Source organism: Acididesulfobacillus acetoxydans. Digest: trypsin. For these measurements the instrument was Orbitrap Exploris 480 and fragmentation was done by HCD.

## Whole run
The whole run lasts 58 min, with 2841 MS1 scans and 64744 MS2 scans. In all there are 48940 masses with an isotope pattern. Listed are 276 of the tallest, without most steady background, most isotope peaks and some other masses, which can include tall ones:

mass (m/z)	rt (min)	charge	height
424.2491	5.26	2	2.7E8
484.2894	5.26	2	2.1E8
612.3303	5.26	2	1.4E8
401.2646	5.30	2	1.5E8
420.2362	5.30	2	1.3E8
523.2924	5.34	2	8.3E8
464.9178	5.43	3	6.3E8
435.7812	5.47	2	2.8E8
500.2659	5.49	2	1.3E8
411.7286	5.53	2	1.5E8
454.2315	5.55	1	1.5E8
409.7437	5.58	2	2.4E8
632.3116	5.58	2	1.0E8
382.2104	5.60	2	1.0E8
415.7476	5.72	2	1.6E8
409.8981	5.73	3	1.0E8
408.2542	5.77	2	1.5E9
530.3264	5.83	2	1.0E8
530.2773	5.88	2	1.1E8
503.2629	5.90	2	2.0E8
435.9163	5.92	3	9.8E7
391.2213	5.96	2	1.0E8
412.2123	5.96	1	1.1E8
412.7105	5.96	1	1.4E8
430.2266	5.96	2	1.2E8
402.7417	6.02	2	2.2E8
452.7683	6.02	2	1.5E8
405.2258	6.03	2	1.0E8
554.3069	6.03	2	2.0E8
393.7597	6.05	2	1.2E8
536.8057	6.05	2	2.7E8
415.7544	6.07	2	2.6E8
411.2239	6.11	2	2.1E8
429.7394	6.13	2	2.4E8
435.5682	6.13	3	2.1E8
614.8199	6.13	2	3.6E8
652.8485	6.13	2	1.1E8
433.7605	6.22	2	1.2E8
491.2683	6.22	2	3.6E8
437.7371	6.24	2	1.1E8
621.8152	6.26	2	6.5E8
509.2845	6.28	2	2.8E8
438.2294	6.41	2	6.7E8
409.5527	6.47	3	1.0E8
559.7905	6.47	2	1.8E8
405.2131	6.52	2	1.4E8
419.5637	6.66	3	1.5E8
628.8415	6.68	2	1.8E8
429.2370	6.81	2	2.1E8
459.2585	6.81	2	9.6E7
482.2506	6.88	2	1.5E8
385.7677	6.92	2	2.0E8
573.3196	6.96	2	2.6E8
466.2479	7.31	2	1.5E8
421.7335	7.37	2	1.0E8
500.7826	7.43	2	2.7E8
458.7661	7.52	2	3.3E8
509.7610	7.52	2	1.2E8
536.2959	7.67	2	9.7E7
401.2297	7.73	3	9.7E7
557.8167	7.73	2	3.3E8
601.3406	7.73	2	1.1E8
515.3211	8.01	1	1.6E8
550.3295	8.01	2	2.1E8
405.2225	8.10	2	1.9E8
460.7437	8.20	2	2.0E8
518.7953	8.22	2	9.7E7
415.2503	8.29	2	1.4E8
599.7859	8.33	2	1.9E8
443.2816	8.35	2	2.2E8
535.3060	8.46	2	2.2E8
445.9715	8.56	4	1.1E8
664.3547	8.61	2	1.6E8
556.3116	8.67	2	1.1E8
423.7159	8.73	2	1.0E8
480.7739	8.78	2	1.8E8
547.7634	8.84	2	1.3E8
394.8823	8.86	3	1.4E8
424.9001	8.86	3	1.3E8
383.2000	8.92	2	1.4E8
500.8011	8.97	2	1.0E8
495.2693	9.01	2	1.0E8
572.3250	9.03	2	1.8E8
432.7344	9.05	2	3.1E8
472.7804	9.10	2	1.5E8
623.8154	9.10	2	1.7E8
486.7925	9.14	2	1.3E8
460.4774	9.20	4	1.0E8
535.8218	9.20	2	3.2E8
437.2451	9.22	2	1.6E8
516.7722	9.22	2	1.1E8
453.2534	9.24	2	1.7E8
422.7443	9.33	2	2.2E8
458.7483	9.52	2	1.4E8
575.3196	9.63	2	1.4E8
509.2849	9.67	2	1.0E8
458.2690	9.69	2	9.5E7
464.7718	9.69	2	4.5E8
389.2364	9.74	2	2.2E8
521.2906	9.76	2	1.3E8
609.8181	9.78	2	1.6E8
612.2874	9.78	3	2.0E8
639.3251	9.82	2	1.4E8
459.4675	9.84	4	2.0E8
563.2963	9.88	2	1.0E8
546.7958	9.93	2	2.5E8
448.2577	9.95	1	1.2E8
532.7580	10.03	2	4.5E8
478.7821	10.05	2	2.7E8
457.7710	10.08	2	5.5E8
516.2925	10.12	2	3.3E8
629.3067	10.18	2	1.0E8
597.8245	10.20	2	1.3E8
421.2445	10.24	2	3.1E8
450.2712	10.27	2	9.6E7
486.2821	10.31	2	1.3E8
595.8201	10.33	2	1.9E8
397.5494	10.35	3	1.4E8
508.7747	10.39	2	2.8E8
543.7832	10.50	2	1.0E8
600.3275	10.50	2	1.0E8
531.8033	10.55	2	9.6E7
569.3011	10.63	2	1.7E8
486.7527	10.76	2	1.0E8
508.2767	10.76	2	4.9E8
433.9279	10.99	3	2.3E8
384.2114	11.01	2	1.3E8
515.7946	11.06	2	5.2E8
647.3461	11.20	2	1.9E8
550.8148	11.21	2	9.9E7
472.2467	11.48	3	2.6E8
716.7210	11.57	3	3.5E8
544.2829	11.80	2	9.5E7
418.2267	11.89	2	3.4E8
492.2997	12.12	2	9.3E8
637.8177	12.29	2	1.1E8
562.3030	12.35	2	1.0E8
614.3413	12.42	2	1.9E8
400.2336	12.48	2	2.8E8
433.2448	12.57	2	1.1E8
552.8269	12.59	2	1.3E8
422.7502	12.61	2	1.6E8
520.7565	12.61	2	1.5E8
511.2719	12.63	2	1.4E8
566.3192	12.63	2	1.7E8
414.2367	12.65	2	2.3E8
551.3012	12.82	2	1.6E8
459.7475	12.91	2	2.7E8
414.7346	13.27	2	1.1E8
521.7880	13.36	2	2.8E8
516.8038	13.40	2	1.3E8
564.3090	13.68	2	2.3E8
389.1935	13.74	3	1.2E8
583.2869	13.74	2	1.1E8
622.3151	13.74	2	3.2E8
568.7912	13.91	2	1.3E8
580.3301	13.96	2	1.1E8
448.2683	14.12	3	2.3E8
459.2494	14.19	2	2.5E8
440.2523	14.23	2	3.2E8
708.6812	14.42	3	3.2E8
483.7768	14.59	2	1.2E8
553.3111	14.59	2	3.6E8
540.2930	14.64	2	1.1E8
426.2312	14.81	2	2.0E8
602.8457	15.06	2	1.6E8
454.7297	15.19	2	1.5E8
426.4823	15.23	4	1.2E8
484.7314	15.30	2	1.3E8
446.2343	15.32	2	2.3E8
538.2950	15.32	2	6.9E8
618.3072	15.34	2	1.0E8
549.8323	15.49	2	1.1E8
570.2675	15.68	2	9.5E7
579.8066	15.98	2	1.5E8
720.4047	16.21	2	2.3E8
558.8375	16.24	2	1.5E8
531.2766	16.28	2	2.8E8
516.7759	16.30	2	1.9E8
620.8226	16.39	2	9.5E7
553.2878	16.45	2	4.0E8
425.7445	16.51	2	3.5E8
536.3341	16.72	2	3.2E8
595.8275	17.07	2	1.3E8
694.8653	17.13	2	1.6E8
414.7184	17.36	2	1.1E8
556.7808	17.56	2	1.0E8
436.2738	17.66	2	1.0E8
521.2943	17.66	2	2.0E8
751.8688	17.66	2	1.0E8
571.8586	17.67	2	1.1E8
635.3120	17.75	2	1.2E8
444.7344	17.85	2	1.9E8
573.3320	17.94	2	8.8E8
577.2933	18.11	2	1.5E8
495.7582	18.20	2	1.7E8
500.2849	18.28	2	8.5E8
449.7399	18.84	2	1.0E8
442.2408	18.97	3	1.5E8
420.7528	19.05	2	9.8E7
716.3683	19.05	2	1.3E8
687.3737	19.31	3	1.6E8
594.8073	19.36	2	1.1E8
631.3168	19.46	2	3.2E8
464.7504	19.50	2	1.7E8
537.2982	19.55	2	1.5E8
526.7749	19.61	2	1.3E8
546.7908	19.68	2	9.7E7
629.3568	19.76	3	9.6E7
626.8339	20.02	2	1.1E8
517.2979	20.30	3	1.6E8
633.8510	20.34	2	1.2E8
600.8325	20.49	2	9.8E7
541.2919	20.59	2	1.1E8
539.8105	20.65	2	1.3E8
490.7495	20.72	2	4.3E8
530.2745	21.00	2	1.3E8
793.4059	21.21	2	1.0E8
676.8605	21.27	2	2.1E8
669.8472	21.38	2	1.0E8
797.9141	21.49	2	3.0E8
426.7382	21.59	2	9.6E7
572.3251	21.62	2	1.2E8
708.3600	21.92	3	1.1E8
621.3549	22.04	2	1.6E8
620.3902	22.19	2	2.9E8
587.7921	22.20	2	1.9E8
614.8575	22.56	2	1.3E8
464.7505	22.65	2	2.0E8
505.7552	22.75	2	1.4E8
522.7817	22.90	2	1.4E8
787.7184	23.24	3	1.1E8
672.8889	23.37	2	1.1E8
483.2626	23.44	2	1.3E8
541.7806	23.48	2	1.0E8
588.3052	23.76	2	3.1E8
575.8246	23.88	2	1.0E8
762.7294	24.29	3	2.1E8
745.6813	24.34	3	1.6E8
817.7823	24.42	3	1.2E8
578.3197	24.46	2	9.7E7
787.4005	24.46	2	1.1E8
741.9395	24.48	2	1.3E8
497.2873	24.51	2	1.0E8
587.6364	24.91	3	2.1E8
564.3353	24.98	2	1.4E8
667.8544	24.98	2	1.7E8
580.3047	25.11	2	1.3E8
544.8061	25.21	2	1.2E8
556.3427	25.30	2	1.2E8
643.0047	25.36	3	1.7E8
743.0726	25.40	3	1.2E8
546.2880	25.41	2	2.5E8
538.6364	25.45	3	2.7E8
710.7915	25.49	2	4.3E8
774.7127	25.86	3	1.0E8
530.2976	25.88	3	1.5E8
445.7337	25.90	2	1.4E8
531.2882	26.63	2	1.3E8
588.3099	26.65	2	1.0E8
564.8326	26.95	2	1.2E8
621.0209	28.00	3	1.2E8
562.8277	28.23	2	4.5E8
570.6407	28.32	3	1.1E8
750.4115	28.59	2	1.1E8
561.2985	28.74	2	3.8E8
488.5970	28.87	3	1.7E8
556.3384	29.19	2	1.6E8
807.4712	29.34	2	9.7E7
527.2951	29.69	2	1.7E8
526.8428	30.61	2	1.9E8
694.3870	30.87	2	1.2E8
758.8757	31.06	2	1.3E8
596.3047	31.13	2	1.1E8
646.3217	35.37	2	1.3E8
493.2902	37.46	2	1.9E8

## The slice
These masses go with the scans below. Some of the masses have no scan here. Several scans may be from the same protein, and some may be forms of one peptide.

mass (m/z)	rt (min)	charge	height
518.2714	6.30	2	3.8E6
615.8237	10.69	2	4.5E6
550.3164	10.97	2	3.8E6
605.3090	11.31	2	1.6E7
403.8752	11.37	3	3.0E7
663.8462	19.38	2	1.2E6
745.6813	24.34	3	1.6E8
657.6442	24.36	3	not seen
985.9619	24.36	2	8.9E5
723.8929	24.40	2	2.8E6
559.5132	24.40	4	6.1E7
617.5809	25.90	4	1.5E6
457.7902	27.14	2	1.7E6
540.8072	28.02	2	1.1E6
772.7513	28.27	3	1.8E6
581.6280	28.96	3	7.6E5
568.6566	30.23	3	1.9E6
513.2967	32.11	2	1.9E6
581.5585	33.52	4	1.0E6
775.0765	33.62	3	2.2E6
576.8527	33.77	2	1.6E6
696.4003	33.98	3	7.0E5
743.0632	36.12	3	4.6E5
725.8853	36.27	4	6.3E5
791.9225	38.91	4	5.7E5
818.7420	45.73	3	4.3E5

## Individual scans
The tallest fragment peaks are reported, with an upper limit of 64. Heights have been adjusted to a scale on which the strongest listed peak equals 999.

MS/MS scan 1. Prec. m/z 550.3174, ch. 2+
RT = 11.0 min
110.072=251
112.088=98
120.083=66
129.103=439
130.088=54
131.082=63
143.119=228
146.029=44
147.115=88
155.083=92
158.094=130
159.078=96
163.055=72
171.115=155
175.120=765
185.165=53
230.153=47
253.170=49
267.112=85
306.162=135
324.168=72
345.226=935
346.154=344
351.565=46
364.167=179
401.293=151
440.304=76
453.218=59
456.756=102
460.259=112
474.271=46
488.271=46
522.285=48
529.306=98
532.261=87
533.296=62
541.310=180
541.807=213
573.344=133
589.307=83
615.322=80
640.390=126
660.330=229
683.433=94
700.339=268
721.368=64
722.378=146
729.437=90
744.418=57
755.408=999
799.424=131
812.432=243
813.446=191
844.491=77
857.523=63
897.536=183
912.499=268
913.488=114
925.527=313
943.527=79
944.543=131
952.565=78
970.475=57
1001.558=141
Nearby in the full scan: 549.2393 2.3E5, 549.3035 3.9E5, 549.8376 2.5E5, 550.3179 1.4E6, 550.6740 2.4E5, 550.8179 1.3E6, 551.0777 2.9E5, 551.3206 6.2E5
Marked peaks: immonium R-NH3 = 112.088, a2 = 143.119, y1-NH3 = 158.094, b2 = 171.115, y1 = 175.120, y3 = 345.226, b4 = 440.304, y8-NH3^2 = 456.756, y4 = 460.259, parent-H2O^2 = 541.310, parent-NH3^2 = 541.807, y5 = 589.307, b6 = 640.390, y6 = 660.330, b7 = 755.408, y7-NH3 = 799.424, b8 = 812.432, y8-NH3 = 912.499, b9 = 925.527
Best candidate: AVLRAEDGLR
Match confidence: 0.99
Lower-ranked matches: none
Protein: Phosphate acetyltransferase (DEACI_0827, A0A8S0WQP3)

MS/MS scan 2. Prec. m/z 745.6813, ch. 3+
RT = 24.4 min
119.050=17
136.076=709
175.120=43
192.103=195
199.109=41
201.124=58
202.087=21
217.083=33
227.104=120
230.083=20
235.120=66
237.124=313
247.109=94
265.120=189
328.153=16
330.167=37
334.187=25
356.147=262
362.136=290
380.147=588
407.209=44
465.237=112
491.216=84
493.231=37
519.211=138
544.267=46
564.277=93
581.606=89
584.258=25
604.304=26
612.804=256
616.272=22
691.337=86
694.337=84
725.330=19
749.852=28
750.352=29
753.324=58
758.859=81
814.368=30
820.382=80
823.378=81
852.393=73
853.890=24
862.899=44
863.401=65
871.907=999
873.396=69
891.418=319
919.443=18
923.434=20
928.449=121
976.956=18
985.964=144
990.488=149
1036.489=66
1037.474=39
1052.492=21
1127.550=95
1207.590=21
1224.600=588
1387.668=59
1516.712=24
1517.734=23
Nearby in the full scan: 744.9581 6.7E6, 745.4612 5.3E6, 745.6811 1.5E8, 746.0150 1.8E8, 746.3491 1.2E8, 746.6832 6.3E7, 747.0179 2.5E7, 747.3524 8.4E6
Marked peaks: immonium Y = 136.076, y1 = 175.120, int. PE-CO = 199.109, int. TD = 217.083, int. PE = 227.104, int. PH = 235.120, a2 = 237.124, b2-H2O = 247.109, b2 = 265.120, int. TDL = 330.167, int. PHV = 334.187, int. PEE = 356.147, b3-H2O = 362.136, b3 = 380.147, y3 = 407.209, a4 = 465.237, b4 = 493.231, int. PEEY = 519.211, y4 = 544.267, y9^2 = 564.277, y10^2 = 612.804, y5 = 691.337, y11^2 = 694.337, y12-H2O^2 = 749.852, y12-H2O^2 iso1 = 750.352, int. PEEYPH = 753.324, y12^2 = 758.859, y13-H2O^2 = 814.368, y6 = 820.382, y13^2 = 823.378, y14-H2O^2 = 862.899, y14-NH3^2 = 863.401, y14^2 = 871.907, y7 = 891.418, y15-H2O^2 = 919.443, y15^2 = 928.449, y16-H2O^2 = 976.956, y16^2 = 985.964, y8 = 990.488, y17^2 = 1036.489, y9 = 1127.550, y10 = 1224.600, y11 = 1387.668, y12 = 1516.712
Best candidate: YTDLPEEYPHVAEFHTMR
Match confidence: 0.99
Lower-ranked matches: none
Protein: Sulfite reductase (NADPH) (DEACI_0668, A0A8S0W6P1)

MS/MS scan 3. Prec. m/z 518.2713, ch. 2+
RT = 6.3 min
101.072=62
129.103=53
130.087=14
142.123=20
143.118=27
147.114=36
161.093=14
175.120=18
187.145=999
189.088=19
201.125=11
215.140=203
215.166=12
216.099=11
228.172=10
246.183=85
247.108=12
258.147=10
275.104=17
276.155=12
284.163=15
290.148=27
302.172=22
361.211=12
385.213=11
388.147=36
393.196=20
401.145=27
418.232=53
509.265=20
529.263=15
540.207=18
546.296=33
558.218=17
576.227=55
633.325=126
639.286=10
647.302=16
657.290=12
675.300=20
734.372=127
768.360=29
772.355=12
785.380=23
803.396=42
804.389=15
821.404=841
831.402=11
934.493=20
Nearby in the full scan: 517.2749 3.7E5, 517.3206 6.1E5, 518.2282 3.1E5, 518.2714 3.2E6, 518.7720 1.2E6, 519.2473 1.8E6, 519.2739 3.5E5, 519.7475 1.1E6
Marked peaks: immonium Q = 101.072, y1-H2O = 129.103, y1-NH3 = 130.087, y1 = 147.114, int. ST-CO = 161.093, a2 = 187.145, int. ST = 189.088, int. LS = 201.125, b2 = 215.140, int. SQ = 216.099, y2-H2O = 228.172, y2 = 246.183, b3-H2O = 284.163, b3 = 302.172, y3 = 361.211, b4-H2O = 385.213, int. SQGD = 388.147, y4 = 418.232, parent-H2O^2 = 509.265, y5-NH3 = 529.263, y5 = 546.296, y6 = 633.325, y7 = 734.372, b8-H2O = 772.355, y8-H2O = 803.396, y8 = 821.404, y9 = 934.493
Best candidate: TLSTSQGDVK
Match confidence: 0.99
Lower-ranked matches: none
Protein: Bacterial capsule synthesis protein PGA_cap YfkN (DEACI_0585, A0A8S0WNU7)

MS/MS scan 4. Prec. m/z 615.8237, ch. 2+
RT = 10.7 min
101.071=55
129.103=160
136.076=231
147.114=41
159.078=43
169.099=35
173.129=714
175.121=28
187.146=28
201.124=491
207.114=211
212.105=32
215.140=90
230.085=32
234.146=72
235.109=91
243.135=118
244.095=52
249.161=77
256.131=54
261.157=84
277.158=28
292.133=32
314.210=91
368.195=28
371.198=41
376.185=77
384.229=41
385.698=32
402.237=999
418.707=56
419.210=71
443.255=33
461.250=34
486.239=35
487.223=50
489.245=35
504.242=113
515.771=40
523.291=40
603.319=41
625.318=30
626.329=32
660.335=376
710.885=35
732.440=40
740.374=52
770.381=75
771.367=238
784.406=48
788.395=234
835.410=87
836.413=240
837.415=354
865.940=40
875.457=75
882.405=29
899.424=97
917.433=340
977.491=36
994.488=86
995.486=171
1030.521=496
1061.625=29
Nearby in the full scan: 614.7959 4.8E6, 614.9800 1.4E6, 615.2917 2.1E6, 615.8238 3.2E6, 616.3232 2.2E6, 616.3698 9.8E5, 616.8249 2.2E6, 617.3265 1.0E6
Marked peaks: immonium Q = 101.071, y1-H2O = 129.103, y1 = 147.114, a2 = 173.129, b2 = 201.124, int. LE-CO = 215.140, int. LE = 243.135, int. QD = 244.095, y3 = 261.157, b3 = 314.210, int. LEQ = 371.198, y4 = 376.185, y8-H2O^2 = 385.698, b4 = 443.255, y5-H2O = 486.239, y5-NH3 = 487.223, y5 = 504.242, y10^2 = 515.771, y6 = 603.319, y7 = 660.335, y8-H2O = 770.381, y8-NH3 = 771.367, y8 = 788.395, y9-H2O = 899.424, y9 = 917.433, y10 = 1030.521
Best candidate: TVLEQGVQDGGK
Match confidence: 0.99
Lower-ranked matches: none
Protein: Bacterial capsule synthesis protein PGA_cap YfkN (DEACI_0585, A0A8S0WNU7)

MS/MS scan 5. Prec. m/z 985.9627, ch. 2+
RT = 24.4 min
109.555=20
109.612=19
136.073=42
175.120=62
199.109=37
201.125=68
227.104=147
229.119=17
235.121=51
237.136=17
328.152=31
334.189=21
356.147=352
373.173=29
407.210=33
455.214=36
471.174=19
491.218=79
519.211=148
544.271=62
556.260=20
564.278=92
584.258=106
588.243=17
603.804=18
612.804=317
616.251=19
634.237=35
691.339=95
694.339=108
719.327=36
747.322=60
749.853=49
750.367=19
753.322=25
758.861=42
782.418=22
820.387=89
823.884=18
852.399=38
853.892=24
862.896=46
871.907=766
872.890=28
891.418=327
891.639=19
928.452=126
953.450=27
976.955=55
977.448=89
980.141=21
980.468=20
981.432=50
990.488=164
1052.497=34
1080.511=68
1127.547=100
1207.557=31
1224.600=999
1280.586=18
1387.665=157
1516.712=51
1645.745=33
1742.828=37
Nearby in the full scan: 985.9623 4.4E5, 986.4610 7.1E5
Relative to scan 2, this peptide measures about 264.11 Da lighter. The two peak together, so the shorter may have broken off the longer in the ion source. Shared peaks include that scan's y10, y10^2, y11, y11^2, y12, y12^2, y14^2 and y15^2. Shifted by that mass: that scan's b4 to 229.119 (b2 here).
Marked peaks: y1 = 175.120, int. PE-CO = 199.109, a2 = 201.125, int. PE = 227.104, b2 = 229.119, int. PH = 235.121, int. HV = 237.136, int. PHV = 334.189, int. PEE = 356.147, y3 = 407.210, b4 = 455.214, b8^2 = 491.218, int. PEEY = 519.211, y4 = 544.271, a5 = 556.260, y9^2 = 564.278, b5 = 584.258, y10-H2O^2 = 603.804, y10^2 = 612.804, y5 = 691.339, y11^2 = 694.339, a6 = 719.327, b6 = 747.322, y12-H2O^2 = 749.853, int. PEEYPH = 753.322, y12^2 = 758.861, y6 = 820.387, y14-H2O^2 = 862.896, y14^2 = 871.907, y7 = 891.418, y15^2 = 928.452, parent-H2O^2 = 976.955, parent-NH3^2 = 977.448, b8 = 981.432, y8 = 990.488, b9 = 1080.511, y9 = 1127.547, y10-NH3 = 1207.557, y10 = 1224.600, b11 = 1280.586, y11 = 1387.665, y12 = 1516.712, y13 = 1645.745, y14 = 1742.828
Best candidate: DLPEEYPHVAEFHTMR
Match confidence: 0.99
Lower-ranked matches: none
Protein: Sulfite reductase (NADPH) (DEACI_0668, A0A8S0W6P1)

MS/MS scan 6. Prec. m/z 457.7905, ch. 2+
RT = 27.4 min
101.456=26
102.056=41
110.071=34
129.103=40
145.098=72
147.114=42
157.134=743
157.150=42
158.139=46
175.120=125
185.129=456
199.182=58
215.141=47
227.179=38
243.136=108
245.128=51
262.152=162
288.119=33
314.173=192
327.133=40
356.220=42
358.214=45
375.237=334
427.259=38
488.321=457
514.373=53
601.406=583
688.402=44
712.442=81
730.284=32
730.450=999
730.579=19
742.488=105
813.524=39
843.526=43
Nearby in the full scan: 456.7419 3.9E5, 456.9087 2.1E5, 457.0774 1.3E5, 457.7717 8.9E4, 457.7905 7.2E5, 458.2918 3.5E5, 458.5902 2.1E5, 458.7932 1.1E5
Marked peaks: immonium E = 102.056, a2 = 157.134, a2 iso1 = 158.139, y1 = 175.120, b2 = 185.129, int. LE-CO = 215.141, int. LE = 243.136, y2-NH3 = 245.128, y2 = 262.152, b3 = 314.173, int. LEL = 356.220, y3-NH3 = 358.214, y3 = 375.237, b4 = 427.259, y4 = 488.321, y5 = 601.406, y6-H2O = 712.442, y6 = 730.450
Best candidate: ALELILSR
Match confidence: 0.99
Lower-ranked matches: none
Protein: Succinate--CoA ligase [ADP-forming] subunit beta (sucC, A0A8S0WFY4)

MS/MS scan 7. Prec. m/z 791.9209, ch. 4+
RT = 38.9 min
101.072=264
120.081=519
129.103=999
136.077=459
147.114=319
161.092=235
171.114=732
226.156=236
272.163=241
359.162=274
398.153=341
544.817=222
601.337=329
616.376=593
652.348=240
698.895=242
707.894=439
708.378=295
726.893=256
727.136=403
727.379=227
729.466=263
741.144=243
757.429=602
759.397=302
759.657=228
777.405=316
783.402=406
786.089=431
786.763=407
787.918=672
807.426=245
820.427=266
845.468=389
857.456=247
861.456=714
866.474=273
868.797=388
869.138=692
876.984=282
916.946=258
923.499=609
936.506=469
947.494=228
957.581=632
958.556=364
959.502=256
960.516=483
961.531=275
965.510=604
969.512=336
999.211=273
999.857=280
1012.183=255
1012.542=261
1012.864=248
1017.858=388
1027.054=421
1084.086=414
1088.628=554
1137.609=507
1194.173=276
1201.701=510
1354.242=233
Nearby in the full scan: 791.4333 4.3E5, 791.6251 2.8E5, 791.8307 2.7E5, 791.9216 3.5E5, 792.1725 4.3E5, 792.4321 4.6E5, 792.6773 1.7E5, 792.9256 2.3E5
Marked peaks: immonium Q = 101.072, immonium F = 120.081, y1-H2O = 129.103, y1 = 147.114, b2 = 171.114, b3 = 272.163, y9^2 = 544.817, y5 = 616.376, b14-H2O^2 = 708.378, y6 = 729.466, b15-NH3^2 = 759.397, y14-NH3^2 = 807.426, y15-H2O^2 = 857.456, y15^2 = 866.474, y8 = 957.581, y28^3 = 1017.858, y9 = 1088.628, y10 = 1201.701
Best candidate: IGTSTGDFLGDKQLTQETALMDLINKVQK
Match confidence: 0.90
Lower-ranked matches: none
Protein: Bacterial capsule synthesis protein PGA_cap YfkN (DEACI_0585, A0A8S0WNU7)

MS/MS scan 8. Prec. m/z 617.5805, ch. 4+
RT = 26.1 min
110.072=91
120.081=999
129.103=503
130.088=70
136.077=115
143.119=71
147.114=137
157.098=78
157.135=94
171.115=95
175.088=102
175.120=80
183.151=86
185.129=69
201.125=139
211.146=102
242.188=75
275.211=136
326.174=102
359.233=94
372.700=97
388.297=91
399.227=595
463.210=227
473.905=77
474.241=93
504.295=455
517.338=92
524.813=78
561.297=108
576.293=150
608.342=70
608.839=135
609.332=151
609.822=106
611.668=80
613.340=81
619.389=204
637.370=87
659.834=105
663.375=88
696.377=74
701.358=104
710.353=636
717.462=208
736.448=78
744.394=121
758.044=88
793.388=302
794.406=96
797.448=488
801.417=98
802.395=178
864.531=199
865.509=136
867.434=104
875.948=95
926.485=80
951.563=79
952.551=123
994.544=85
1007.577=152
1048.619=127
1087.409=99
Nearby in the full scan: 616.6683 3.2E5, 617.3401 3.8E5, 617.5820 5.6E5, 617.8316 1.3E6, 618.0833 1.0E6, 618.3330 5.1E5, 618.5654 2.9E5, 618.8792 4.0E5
Marked peaks: immonium H = 110.072, immonium F = 120.081, y1-H2O = 129.103, y1-NH3 = 130.088, y1 = 147.114, a2 = 171.115, int. VT = 201.125, int. KL = 242.188, y2 = 275.211, y6^2 = 359.233, y3 = 388.297, b7^2 = 399.227, b12^3 = 473.905, b12^3 iso1 = 474.241, y4 = 517.338, y9^2 = 524.813, b12-H2O^2 = 701.358, b12^2 = 710.353, y6 = 717.462, b14-H2O^2 = 793.388, b7 = 797.448, b14^2 = 802.395, y7 = 864.531, b15-NH3^2 = 867.434, b15^2 = 875.948, b8 = 926.485, y8 = 951.563, y9 = 1048.619
Best candidate: TPKLDELEHGPW(+15.99)PSFVTEIKK
Match confidence: 0.55
Lower-ranked matches: TPKLDELEH(+15.99)GPWPSFVTEIKK [0.15]
Same sequence; the site is what is uncertain.
Protein: Sulfite reductase (NADPH) (DEACI_0668, A0A8S0W6P1), if the peptide is right

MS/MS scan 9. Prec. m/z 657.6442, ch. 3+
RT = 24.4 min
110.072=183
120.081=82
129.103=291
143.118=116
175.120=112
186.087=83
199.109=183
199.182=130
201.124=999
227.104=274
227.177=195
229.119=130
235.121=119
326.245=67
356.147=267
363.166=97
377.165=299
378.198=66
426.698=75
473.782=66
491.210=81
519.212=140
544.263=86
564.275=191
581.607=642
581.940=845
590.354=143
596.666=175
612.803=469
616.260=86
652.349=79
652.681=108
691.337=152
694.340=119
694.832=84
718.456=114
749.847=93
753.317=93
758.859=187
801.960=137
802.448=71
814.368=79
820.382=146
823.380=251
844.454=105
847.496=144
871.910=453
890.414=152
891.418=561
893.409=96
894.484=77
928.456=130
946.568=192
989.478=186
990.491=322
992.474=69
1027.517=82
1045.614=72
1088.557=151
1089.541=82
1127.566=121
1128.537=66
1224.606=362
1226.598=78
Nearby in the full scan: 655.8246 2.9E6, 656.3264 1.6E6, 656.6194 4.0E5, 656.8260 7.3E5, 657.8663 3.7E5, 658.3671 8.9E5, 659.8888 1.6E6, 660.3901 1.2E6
The same neutral mass as scan 5, at another charge and at about the same time. Recurring here: that scan's y9, y9^2, y10, y10^2, y11^2, y12^2, y14^2 and y15^2.
Marked peaks: immonium H = 110.072, immonium F = 120.081, y1 = 175.120, int. PE-CO = 199.109, a2 = 201.124, int. PE = 227.104, b2 = 229.119, int. PH = 235.121, int. PEE = 356.147, int. PEEY = 519.212, y4 = 544.263, y9^2 = 564.275, y14^3 = 581.607, y14^3 iso1 = 581.940, y10^2 = 612.803, y5 = 691.337, y11^2 = 694.340, y12-H2O^2 = 749.847, y12^2 = 758.859, y13-H2O^2 = 814.368, y6 = 820.382, y13^2 = 823.380, y14^2 = 871.910, y7 = 891.418, y15^2 = 928.456, y8 = 990.491, y9 = 1127.566, y10 = 1224.606
Best candidate: DLPEEYPHVAEFHTMR
Match confidence: 0.99
Lower-ranked matches: none
Protein: Sulfite reductase (NADPH) (DEACI_0668, A0A8S0W6P1)

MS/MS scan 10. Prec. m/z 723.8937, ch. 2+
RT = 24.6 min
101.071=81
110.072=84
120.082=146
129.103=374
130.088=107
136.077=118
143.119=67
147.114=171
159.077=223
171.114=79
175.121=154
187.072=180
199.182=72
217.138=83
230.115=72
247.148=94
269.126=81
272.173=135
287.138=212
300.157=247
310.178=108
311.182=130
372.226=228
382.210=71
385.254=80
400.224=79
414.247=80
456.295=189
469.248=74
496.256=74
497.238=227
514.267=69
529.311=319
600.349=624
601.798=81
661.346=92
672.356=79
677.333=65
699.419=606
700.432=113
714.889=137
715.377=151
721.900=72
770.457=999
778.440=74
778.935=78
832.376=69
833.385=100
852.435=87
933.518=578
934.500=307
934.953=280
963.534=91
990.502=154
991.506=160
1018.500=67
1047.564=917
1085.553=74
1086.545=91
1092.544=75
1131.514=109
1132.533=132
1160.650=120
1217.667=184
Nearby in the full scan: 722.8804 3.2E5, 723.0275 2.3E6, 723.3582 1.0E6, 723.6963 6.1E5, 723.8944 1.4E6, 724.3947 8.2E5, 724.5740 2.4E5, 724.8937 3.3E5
Marked peaks: immonium Y = 136.077, int. GL-CO = 143.119, b2 = 159.077, int. GL = 171.114, y1 = 175.121, b3 = 230.115, b4-H2O = 269.126, y2 = 272.173, b4 = 287.138, a5 = 372.226, b5-H2O = 382.210, y3 = 385.254, b5 = 400.224, b6-H2O = 496.256, b6-NH3 = 497.238, b6 = 514.267, y5 = 529.311, y6 = 600.349, b7 = 677.333, y7 = 699.419, parent-H2O^2 = 714.889, parent-NH3^2 = 715.377, y8 = 770.457, y9 = 933.518, y10 = 1047.564, y11 = 1160.650, y12 = 1217.667
Best candidate: TGAGLNYAVAGSLPR
Match confidence: 0.99
Lower-ranked matches: none
Protein: Bacterial capsule synthesis protein PGA_cap YfkN (DEACI_0585, A0A8S0WNU7)

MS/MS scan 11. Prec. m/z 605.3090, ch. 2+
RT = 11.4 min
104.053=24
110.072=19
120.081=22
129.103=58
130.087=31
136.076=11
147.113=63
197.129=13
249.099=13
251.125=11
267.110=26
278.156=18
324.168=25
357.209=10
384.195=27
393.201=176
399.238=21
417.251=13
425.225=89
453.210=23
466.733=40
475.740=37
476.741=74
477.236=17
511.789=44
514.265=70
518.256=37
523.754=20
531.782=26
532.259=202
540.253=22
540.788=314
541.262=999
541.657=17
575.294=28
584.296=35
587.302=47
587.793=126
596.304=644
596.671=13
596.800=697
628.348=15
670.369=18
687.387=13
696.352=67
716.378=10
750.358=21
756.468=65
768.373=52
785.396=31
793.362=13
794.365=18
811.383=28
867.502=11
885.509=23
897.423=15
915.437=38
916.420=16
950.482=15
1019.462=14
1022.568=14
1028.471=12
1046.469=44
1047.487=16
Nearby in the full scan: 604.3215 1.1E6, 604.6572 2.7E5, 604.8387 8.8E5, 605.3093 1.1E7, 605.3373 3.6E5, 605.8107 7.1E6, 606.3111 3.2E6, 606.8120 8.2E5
Marked peaks: immonium M = 104.053, immonium F = 120.081, y1-H2O = 129.103, y1-NH3 = 130.087, y1 = 147.113, y2 = 278.156, b6-H2O^2 = 384.195, b6^2 = 393.201, b3 = 399.238, y3 = 425.225, b7^2 = 466.733, b4 = 514.265, y8-H2O^2 = 531.782, b8^2 = 532.259, y4 = 540.253, y8^2 = 540.788, parent-H2O^2 = 596.304, parent-NH3^2 = 596.800, b5 = 670.369, y5 = 696.352, b6-NH3 = 768.373, b6 = 785.396, y6-NH3 = 794.365, y6 = 811.383, b7-NH3 = 915.437, b8-NH3 = 1046.469
Best candidate: ELRDRDFMK
Match confidence: 0.99
Lower-ranked matches: none
Protein: Large ribosomal subunit protein uL14 (rplN, A0A8S0WWB0)
Likely interfering peptide: SVHEPLQTGLK (2+, m/z 604.84): b3 = 324.168, b4 = 453.210, y7 = 756.468, y8 = 885.509, y9 = 1022.568

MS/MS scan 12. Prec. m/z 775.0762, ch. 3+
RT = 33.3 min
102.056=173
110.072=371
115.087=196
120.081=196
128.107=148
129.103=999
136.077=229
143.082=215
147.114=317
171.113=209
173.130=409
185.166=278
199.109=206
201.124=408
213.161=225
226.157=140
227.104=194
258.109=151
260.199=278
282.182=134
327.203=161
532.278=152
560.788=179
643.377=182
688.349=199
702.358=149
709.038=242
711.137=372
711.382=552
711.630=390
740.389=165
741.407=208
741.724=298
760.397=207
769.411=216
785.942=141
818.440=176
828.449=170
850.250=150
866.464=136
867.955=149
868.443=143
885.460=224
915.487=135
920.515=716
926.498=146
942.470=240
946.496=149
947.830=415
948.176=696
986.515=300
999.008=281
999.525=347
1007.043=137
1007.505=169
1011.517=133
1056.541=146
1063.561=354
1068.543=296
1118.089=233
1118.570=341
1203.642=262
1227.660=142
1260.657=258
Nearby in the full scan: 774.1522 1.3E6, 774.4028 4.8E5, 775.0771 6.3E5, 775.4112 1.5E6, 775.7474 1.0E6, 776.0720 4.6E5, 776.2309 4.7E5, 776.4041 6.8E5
Marked peaks: immonium E = 102.056, immonium H = 110.072, immonium F = 120.081, y1-H2O = 129.103, y1 = 147.114, a2 = 171.113, b2 = 199.109, y2 = 260.199, b3 = 327.203, b9^2 = 532.278, b10^2 = 560.788, b12^2 = 702.358, y18^3 = 709.038, parent-NH3^3 = 769.411, y8 = 920.515, b8 = 926.498, y16^2 = 942.470, y17^2 = 999.008, b9 = 1063.561, y10 = 1203.642, y11 = 1260.657
Best candidate: TPKLDELEHGPWPSFVTEIK
Match confidence: 0.90
Lower-ranked matches: none
Protein: Sulfite reductase (NADPH) (DEACI_0668, A0A8S0W6P1)

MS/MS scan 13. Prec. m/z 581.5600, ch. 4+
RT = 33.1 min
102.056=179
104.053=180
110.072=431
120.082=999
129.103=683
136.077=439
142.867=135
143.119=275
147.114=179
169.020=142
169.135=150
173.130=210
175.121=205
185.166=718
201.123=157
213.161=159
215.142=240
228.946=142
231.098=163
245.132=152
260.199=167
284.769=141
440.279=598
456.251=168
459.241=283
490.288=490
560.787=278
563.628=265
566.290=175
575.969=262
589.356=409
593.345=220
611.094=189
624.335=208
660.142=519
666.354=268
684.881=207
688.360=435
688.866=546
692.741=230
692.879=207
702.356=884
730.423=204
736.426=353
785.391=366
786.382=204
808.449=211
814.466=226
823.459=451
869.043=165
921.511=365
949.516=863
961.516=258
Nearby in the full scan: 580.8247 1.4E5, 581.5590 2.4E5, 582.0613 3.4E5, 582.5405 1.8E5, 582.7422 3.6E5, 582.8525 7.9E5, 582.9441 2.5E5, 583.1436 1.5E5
The same neutral mass as scan 12, at another charge and at about the same time. Shared peaks include that scan's b10^2, b12^2, y1 and y2.
Marked peaks: immonium E = 102.056, immonium H = 110.072, immonium F = 120.082, y1-H2O = 129.103, y1 = 147.114, y2 = 260.199, y4 = 490.288, b10^2 = 560.787, y5 = 589.356, b6-H2O = 666.354, b12^2 = 702.356, y6 = 736.426, b14-H2O^2 = 785.391, y7 = 823.459
Best candidate: TPKLDELEHGPWPSFVTEIK
Match confidence: 0.90
Lower-ranked matches: none
Protein: Sulfite reductase (NADPH) (DEACI_0668, A0A8S0W6P1)

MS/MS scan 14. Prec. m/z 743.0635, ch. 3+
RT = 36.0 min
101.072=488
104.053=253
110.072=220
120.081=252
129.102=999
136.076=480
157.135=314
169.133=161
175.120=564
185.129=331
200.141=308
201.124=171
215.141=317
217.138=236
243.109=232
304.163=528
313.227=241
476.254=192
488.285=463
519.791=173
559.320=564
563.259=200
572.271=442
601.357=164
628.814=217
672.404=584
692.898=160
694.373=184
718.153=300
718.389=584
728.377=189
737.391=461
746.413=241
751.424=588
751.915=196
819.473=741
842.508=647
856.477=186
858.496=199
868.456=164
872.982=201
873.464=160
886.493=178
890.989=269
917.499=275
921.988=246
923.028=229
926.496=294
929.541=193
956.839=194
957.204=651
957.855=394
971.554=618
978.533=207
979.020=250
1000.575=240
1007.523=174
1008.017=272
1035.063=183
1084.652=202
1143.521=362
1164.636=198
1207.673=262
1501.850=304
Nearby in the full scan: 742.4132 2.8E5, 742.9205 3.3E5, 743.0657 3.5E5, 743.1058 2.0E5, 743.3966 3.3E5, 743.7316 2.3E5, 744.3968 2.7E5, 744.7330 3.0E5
Marked peaks: immonium Q = 101.072, y1 = 175.120, b2 = 215.141, y2 = 304.163, y4 = 488.285, y5 = 559.320, b10-H2O^2 = 563.259, b10^2 = 572.271, b11^2 = 628.814, y6 = 672.404, parent-NH3^3 = 737.391, y8 = 842.508, y9 = 971.554, y10 = 1084.652, b10 = 1143.521
Best candidate: LTTREPDDSQLEVALAALER
Match confidence: 0.90
Lower-ranked matches: none
Protein: PF07136 protein (DEACI_0374, A0A8S0XUU5)

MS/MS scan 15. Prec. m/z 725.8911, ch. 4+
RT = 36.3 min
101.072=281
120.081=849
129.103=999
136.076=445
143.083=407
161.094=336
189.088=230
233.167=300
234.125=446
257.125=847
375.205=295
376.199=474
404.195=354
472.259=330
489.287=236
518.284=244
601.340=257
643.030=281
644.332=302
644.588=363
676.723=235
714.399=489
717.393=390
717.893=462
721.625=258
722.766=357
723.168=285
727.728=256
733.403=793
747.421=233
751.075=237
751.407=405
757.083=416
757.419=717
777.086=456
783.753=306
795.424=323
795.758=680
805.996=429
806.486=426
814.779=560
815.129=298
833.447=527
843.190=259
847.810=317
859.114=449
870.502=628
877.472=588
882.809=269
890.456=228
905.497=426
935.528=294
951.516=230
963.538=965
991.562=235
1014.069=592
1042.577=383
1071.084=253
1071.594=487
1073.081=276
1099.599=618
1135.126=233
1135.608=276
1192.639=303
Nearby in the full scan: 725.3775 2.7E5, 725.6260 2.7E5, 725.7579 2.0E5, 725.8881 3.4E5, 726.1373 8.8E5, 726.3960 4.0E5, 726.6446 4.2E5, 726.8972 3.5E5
Marked peaks: immonium F = 120.081, y1-H2O = 129.103, b2 = 143.083, b3 = 257.125, int. NFL = 375.205, a4 = 376.199, b4 = 404.195, y5 = 601.340, y21^3 = 714.399, parent-NH3^4 = 721.625, y22^3 = 733.403, y23^3 = 757.083, y23^3 iso1 = 757.419, y24^3 = 795.424, y24^3 iso1 = 795.758, y15^2 = 805.996, y16^2 = 870.502, y18^2 = 963.538, y19^2 = 1014.069, y20^2 = 1042.577, y21^2 = 1071.084, y21^2 iso1 = 1071.594, y22^2 = 1099.599, y23^2 = 1135.126, y24^2 = 1192.639
Best candidate: AANFLDAGGGTGEEGTAKALELILSRNPK
Match confidence: 0.90
Lower-ranked matches: none
Protein: Succinate--CoA ligase [ADP-forming] subunit beta (sucC, A0A8S0WFY4)

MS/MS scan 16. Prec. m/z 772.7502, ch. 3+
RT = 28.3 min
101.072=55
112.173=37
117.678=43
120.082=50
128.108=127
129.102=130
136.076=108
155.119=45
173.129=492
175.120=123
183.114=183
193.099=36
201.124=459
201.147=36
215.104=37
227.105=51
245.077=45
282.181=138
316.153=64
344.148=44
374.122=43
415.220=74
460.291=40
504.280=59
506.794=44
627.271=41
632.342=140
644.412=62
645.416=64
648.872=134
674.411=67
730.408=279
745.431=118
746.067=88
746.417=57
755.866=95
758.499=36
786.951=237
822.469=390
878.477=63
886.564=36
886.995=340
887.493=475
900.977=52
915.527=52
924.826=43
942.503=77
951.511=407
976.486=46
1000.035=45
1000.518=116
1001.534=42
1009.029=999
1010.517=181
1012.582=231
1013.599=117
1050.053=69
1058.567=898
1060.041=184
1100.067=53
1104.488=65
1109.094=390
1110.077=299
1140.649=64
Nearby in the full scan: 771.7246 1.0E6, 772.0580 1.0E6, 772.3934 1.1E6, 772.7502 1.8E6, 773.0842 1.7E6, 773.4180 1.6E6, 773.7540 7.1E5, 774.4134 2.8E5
Marked peaks: immonium Q = 101.072, immonium Y = 136.076, a2 = 173.129, y1 = 175.120, b2-H2O = 183.114, b2 = 201.124, int. VD = 215.104, int. DE = 245.077, b3-H2O = 282.181, int. TVD = 316.153, int. VDE = 344.148, int. DEE = 374.122, b4 = 415.220, y4 = 504.280, y9^2 = 506.794, y5 = 632.342, y11^2 = 648.872, y12^2 = 730.408, y6 = 745.431, y13^2 = 786.951, y14^2 = 822.469, y15-NH3^2 = 878.477, y15^2 = 886.995, y15^2 iso1 = 887.493, y8 = 915.527, y16-H2O^2 = 942.503, y16^2 = 951.511, y17-H2O^2 = 1000.035, y17-NH3^2 = 1000.518, y17^2 = 1009.029, y9 = 1012.582, y18-NH3^2 = 1050.053, y18^2 = 1058.567, y19-H2O^2 = 1100.067, y19^2 = 1109.094, y10 = 1140.649
Best candidate: VTVDEEALYRQPGLLQVTER
Match confidence: 0.99
Lower-ranked matches: none
Protein: Succinate--CoA ligase [ADP-forming] subunit beta (sucC, A0A8S0WFY4)

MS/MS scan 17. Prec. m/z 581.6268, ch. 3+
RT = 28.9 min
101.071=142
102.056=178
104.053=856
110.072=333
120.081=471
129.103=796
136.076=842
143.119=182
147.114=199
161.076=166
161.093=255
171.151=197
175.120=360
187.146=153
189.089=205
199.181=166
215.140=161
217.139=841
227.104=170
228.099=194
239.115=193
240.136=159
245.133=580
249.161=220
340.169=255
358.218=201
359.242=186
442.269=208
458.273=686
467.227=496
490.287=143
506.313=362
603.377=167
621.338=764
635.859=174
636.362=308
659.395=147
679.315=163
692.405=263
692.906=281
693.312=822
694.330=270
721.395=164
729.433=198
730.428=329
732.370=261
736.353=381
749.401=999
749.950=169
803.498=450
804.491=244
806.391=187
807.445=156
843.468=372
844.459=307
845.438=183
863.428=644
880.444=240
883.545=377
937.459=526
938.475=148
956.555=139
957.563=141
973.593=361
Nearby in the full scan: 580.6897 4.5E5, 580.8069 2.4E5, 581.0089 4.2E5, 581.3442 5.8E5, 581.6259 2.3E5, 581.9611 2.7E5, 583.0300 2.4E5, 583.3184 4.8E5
Marked peaks: immonium Q = 101.071, immonium E = 102.056, immonium M = 104.053, immonium H = 110.072, immonium F = 120.081, y1 = 175.120, b2 = 239.115, y3 = 359.242, b4 = 467.227, y4 = 506.313, y5 = 621.338, b6 = 693.312, y6-NH3 = 732.370, y6 = 749.401, b8 = 863.428, y7 = 880.444, y8 = 937.459
Best candidate: THIDPELGMQDFIAR
Match confidence: 0.99
Lower-ranked matches: none
Protein: Succinate--CoA ligase [ADP-forming] subunit beta (sucC, A0A8S0WFY4)

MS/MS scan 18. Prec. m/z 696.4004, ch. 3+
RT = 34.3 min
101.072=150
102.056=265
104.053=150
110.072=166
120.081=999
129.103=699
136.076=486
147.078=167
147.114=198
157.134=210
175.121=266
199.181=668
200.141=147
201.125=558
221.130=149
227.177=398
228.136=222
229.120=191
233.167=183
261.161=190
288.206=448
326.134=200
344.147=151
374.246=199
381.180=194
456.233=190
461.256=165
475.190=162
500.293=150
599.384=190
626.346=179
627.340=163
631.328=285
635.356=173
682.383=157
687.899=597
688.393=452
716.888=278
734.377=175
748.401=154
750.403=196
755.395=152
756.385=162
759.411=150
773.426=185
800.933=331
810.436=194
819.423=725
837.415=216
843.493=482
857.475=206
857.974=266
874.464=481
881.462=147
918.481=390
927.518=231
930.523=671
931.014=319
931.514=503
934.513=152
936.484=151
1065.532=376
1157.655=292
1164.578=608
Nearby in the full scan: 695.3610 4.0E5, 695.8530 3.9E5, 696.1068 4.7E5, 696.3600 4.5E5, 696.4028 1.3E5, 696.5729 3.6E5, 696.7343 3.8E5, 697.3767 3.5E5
Marked peaks: immonium Q = 101.072, immonium E = 102.056, immonium F = 120.081, y1-H2O = 129.103, y1 = 147.114, a2 = 199.181, b2 = 227.177, int. GGI = 228.136, b3 = 374.246, y14^2 = 750.403, y15^2 = 800.933, y7 = 843.493, y16^2 = 857.475, y16^2 iso1 = 857.974, b9 = 930.523, y17^2 = 931.014, y17^2 iso1 = 931.514, b11 = 1157.655
Best candidate: LLFLTDGGINISPTLEQKK
Match confidence: 0.90
Lower-ranked matches: none
Protein: Phosphate acetyltransferase (DEACI_0827, A0A8S0WQP3)
Likely interfering peptide: EVDMVMNLGWAK (2+, m/z 696.84): b2 = 229.120, b3 = 344.147, y4 = 461.256, b4 = 475.190, y7 = 819.423

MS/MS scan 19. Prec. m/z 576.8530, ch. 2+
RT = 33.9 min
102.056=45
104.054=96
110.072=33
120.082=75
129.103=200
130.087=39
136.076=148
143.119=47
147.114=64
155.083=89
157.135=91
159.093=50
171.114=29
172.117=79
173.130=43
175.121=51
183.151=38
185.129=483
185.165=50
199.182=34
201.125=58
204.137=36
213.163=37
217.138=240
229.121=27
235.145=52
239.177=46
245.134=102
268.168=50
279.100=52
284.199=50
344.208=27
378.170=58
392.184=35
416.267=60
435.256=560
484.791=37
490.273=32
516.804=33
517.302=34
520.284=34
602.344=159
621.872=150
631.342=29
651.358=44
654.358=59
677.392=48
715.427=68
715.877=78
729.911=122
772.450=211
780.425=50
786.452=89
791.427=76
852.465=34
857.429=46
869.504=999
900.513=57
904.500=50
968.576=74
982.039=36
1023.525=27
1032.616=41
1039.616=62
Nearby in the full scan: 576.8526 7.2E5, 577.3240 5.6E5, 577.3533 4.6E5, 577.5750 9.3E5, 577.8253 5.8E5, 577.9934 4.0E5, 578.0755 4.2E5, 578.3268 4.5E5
Marked peaks: int. AV-CO = 143.119, int. PG = 155.083, a2 = 157.135, immonium W = 159.093, int. AV = 171.114, y1 = 175.121, b2 = 185.129, int. AVP = 268.168, b3 = 284.199, y3 = 416.267, y7^2 = 435.256, y8^2 = 484.791, y4 = 602.344, y5 = 715.427, y6 = 772.450, y7-NH3 = 852.465, y7 = 869.504, y8 = 968.576, y9 = 1039.616
Best candidate: LAVPGLWLQR
Match confidence: 0.99
Lower-ranked matches: none
Protein: PF07136 protein (DEACI_0374, A0A8S0XUU5)

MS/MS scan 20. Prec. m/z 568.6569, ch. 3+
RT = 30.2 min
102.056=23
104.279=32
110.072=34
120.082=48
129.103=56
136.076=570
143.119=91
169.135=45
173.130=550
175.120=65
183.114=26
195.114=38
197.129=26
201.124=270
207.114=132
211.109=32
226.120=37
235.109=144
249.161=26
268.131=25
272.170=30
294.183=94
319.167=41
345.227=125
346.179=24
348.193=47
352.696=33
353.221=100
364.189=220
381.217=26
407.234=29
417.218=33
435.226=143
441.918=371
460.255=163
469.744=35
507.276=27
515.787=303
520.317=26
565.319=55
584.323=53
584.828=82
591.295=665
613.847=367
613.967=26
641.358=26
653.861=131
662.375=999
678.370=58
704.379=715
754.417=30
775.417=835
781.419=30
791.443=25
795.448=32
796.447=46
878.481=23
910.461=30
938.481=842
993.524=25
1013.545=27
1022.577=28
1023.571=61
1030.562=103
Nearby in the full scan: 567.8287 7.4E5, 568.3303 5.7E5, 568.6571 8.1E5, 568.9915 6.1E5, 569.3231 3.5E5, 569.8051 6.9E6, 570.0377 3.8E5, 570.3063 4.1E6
Marked peaks: immonium E = 102.056, immonium F = 120.082, y1 = 175.120, a2 = 183.114, b2 = 211.109, b3 = 268.131, y2 = 272.170, int. PPV = 294.183, a4 = 353.221, b4 = 381.217, b5-H2O = 460.255, y8-NH3^2 = 507.276, y8^2 = 515.787, y9^2 = 565.319, y10^2 = 613.847, y11-NH3^2 = 653.861, y11^2 = 662.375, y8-NH3 = 1013.545, y8 = 1030.562
Best candidate: (-18.01)-EVGLPPVPQMVFRPR
Match confidence: 0.60
Lower-ranked matches: none
Protein: Sulfite reductase (NADPH) (DEACI_0668, A0A8S0W6P1), if the peptide is right

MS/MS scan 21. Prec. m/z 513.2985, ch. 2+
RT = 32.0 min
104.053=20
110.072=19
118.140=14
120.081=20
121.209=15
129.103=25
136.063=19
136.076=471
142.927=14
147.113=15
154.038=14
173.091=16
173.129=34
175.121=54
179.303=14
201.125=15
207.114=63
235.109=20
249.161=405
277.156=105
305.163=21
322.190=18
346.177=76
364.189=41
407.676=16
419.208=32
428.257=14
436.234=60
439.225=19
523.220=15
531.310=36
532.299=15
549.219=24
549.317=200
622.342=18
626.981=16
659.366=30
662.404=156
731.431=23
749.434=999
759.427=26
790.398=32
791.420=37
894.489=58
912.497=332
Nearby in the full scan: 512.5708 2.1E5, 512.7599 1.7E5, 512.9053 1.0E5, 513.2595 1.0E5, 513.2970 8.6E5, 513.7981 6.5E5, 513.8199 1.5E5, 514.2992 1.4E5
Marked peaks: immonium F = 120.081, immonium Y = 136.076, int. SI-CO = 173.129, y1 = 175.121, int. SI = 201.125, a2 = 249.161, b2 = 277.156, y2-NH3 = 305.163, y2 = 322.190, b3-H2O = 346.177, b3 = 364.189, y3-NH3 = 419.208, int. SILN = 428.257, y3 = 436.234, y4-H2O = 531.310, y4 = 549.317, y5 = 662.404, y6-H2O = 731.431, y6 = 749.434, y7-H2O = 894.489, y7 = 912.497
Best candidate: IYSILNFR
Match confidence: 0.99
Lower-ranked matches: none
Protein: IstB-like ATP binding protein (DEACI_2525, A0A8S0Y3A3)

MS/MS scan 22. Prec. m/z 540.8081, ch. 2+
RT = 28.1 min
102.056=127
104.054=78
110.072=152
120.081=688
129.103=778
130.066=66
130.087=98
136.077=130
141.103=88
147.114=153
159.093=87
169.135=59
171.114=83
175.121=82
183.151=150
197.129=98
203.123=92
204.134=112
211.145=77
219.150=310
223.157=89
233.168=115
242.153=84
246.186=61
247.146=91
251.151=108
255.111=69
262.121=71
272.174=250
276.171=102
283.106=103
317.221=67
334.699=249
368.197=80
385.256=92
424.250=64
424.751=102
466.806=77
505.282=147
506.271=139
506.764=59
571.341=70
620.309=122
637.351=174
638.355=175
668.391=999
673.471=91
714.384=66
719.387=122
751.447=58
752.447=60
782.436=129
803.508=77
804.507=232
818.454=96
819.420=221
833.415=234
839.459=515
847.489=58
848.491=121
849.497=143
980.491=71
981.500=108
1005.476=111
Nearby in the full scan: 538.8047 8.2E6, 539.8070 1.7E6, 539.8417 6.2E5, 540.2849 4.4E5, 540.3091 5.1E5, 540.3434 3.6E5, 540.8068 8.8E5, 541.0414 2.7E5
Marked peaks: immonium W = 159.093, y1 = 175.121, b3 = 242.153, y2 = 272.174, y5^2 = 334.699, y3 = 385.256, y4 = 571.341, y5 = 668.391, y6 = 782.436, y7 = 839.459
Best candidate: GALGNPWLPR
Match confidence: 0.99
Lower-ranked matches: none
Protein: tRNA-dihydrouridine synthase (DEACI_0559, A0A8S0Y1T3)
Likely interfering peptide: VFNVDGMLGK (2+, m/z 540.28): y1 = 147.114, y2 = 204.134, b2 = 247.146, y3 = 317.221, y5 = 505.282, y6 = 620.309, y9 = 980.491

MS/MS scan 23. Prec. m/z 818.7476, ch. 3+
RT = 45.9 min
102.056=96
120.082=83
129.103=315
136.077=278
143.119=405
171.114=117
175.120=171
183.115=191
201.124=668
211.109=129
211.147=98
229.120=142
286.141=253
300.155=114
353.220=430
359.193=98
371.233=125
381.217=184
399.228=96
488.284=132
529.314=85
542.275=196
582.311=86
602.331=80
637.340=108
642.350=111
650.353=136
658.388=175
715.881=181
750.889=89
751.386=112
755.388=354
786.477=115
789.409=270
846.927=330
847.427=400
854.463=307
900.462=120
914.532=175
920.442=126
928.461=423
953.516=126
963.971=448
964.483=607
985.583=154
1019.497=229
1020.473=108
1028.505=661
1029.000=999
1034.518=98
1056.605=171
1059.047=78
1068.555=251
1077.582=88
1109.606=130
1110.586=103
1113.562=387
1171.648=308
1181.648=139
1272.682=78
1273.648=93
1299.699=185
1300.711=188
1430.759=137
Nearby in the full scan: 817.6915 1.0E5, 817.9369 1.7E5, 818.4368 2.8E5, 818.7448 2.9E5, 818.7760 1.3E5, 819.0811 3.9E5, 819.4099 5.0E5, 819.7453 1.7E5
Marked peaks: a1 = 102.056, immonium F = 120.082, immonium Y = 136.077, int. GI-CO = 143.119, int. GI = 171.114, y1 = 175.120, a2 = 201.124, b2-H2O = 211.109, b2 = 229.120, b3 = 286.141, int. GIE = 300.155, a4 = 371.233, b4-H2O = 381.217, b4 = 399.228, y4 = 488.284, y12^2 = 650.353, y6 = 658.388, y13^2 = 715.881, y7 = 786.477, y14^2 = 789.409, y15^2 = 846.927, y15^2 iso1 = 847.427, y8 = 914.532, y16^2 = 928.461, y17^2 = 963.971, y9 = 985.583, y18-H2O^2 = 1019.497, y18^2 = 1028.505, y18^2 iso1 = 1029.000, y10 = 1056.605, y20^2 = 1113.562, y11 = 1171.648, y12 = 1299.699, y12 iso1 = 1300.711, y13 = 1430.759
Best candidate: EVGIEAYDFMQDAAQKAVELAR
Match confidence: 0.99
Lower-ranked matches: none
Protein: Succinate--CoA ligase [ADP-forming] subunit beta (sucC, A0A8S0WFY4)
Likely interfering peptide: TKEPGSLGEPLYLDVVNVFYGR (3+, m/z 818.44): b3 = 359.193, y4 = 542.275, y6 = 755.388, y9 = 1068.555

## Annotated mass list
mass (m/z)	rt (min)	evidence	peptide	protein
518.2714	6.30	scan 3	TLSTSQGDVK	Bacterial capsule synthesis protein PGA_cap YfkN (A0A8S0WNU7)
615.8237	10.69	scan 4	TVLEQGVQDGGK	Bacterial capsule synthesis protein PGA_cap YfkN (A0A8S0WNU7)
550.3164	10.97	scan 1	AVLRAEDGLR	Phosphate acetyltransferase (A0A8S0WQP3)
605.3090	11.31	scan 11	ELRDRDFMK	rplN
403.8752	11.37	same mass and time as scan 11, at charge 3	ELRDRDFMK	rplN
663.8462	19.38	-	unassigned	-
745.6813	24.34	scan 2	YTDLPEEYPHVAEFHTMR	Sulfite reductase (NADPH) (A0A8S0W6P1)
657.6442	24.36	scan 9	DLPEEYPHVAEFHTMR	Sulfite reductase (NADPH) (A0A8S0W6P1)
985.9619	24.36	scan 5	DLPEEYPHVAEFHTMR	Sulfite reductase (NADPH) (A0A8S0W6P1)
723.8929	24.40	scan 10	TGAGLNYAVAGSLPR	Bacterial capsule synthesis protein PGA_cap YfkN (A0A8S0WNU7)
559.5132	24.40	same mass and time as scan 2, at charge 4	YTDLPEEYPHVAEFHTMR	Sulfite reductase (NADPH) (A0A8S0W6P1)
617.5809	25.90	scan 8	TPKLDELEHGPW(+15.99)PSFVTEIKK (uncertain)	Sulfite reductase (NADPH) (A0A8S0W6P1), if the peptide is right
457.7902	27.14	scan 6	ALELILSR	sucC
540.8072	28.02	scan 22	GALGNPWLPR	tRNA-dihydrouridine synthase (A0A8S0Y1T3)
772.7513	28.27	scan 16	VTVDEEALYRQPGLLQVTER	sucC
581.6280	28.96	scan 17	THIDPELGMQDFIAR	sucC
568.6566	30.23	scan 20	(-18.01)-EVGLPPVPQMVFRPR (uncertain)	Sulfite reductase (NADPH) (A0A8S0W6P1), if the peptide is right
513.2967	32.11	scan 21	IYSILNFR	IstB-like ATP binding protein (A0A8S0Y3A3)
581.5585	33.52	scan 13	TPKLDELEHGPWPSFVTEIK	Sulfite reductase (NADPH) (A0A8S0W6P1)
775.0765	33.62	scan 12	TPKLDELEHGPWPSFVTEIK	Sulfite reductase (NADPH) (A0A8S0W6P1)
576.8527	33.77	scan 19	LAVPGLWLQR	PF07136 protein (A0A8S0XUU5)
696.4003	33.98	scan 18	LLFLTDGGINISPTLEQKK	Phosphate acetyltransferase (A0A8S0WQP3)
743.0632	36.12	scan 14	LTTREPDDSQLEVALAALER	PF07136 protein (A0A8S0XUU5)
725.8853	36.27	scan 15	AANFLDAGGGTGEEGTAKALELILSRNPK	sucC
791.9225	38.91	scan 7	IGTSTGDFLGDKQLTQETALMDLINKVQK	Bacterial capsule synthesis protein PGA_cap YfkN (A0A8S0WNU7)
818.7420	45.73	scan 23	EVGIEAYDFMQDAAQKAVELAR	sucC

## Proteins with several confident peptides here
- Scans 1 and 18: 2 peptides of Phosphate acetyltransferase (DEACI_0827, A0A8S0WQP3). These scans cover residues 109-118 and 137-155 of its 303 residues.
- Scans 2, 5, 9, 12 and 13: 3 peptides of Sulfite reductase (NADPH) (DEACI_0668, A0A8S0W6P1). These scans cover residues 6-25 and 71-88 of its 395 residues. Scans 8 and 20 may belong here too.
- Scans 3, 4, 7 and 10: 4 peptides of Bacterial capsule synthesis protein PGA_cap YfkN (DEACI_0585, A0A8S0WNU7). These scans cover residues 434-445, 678-687, 857-885 and 1105-1119 of its 1217 residues.
- Scans 6, 15, 16, 17 and 23: 5 peptides of Succinate--CoA ligase [ADP-forming] subunit beta (sucC, A0A8S0WFY4). These scans cover residues 136-150, 206-225, 270-298 and 349-370 of its 371 residues.
- Scans 14 and 19: 2 peptides of PF07136 protein (DEACI_0374, A0A8S0XUU5). These scans cover residues 238-267 of its 276 residues.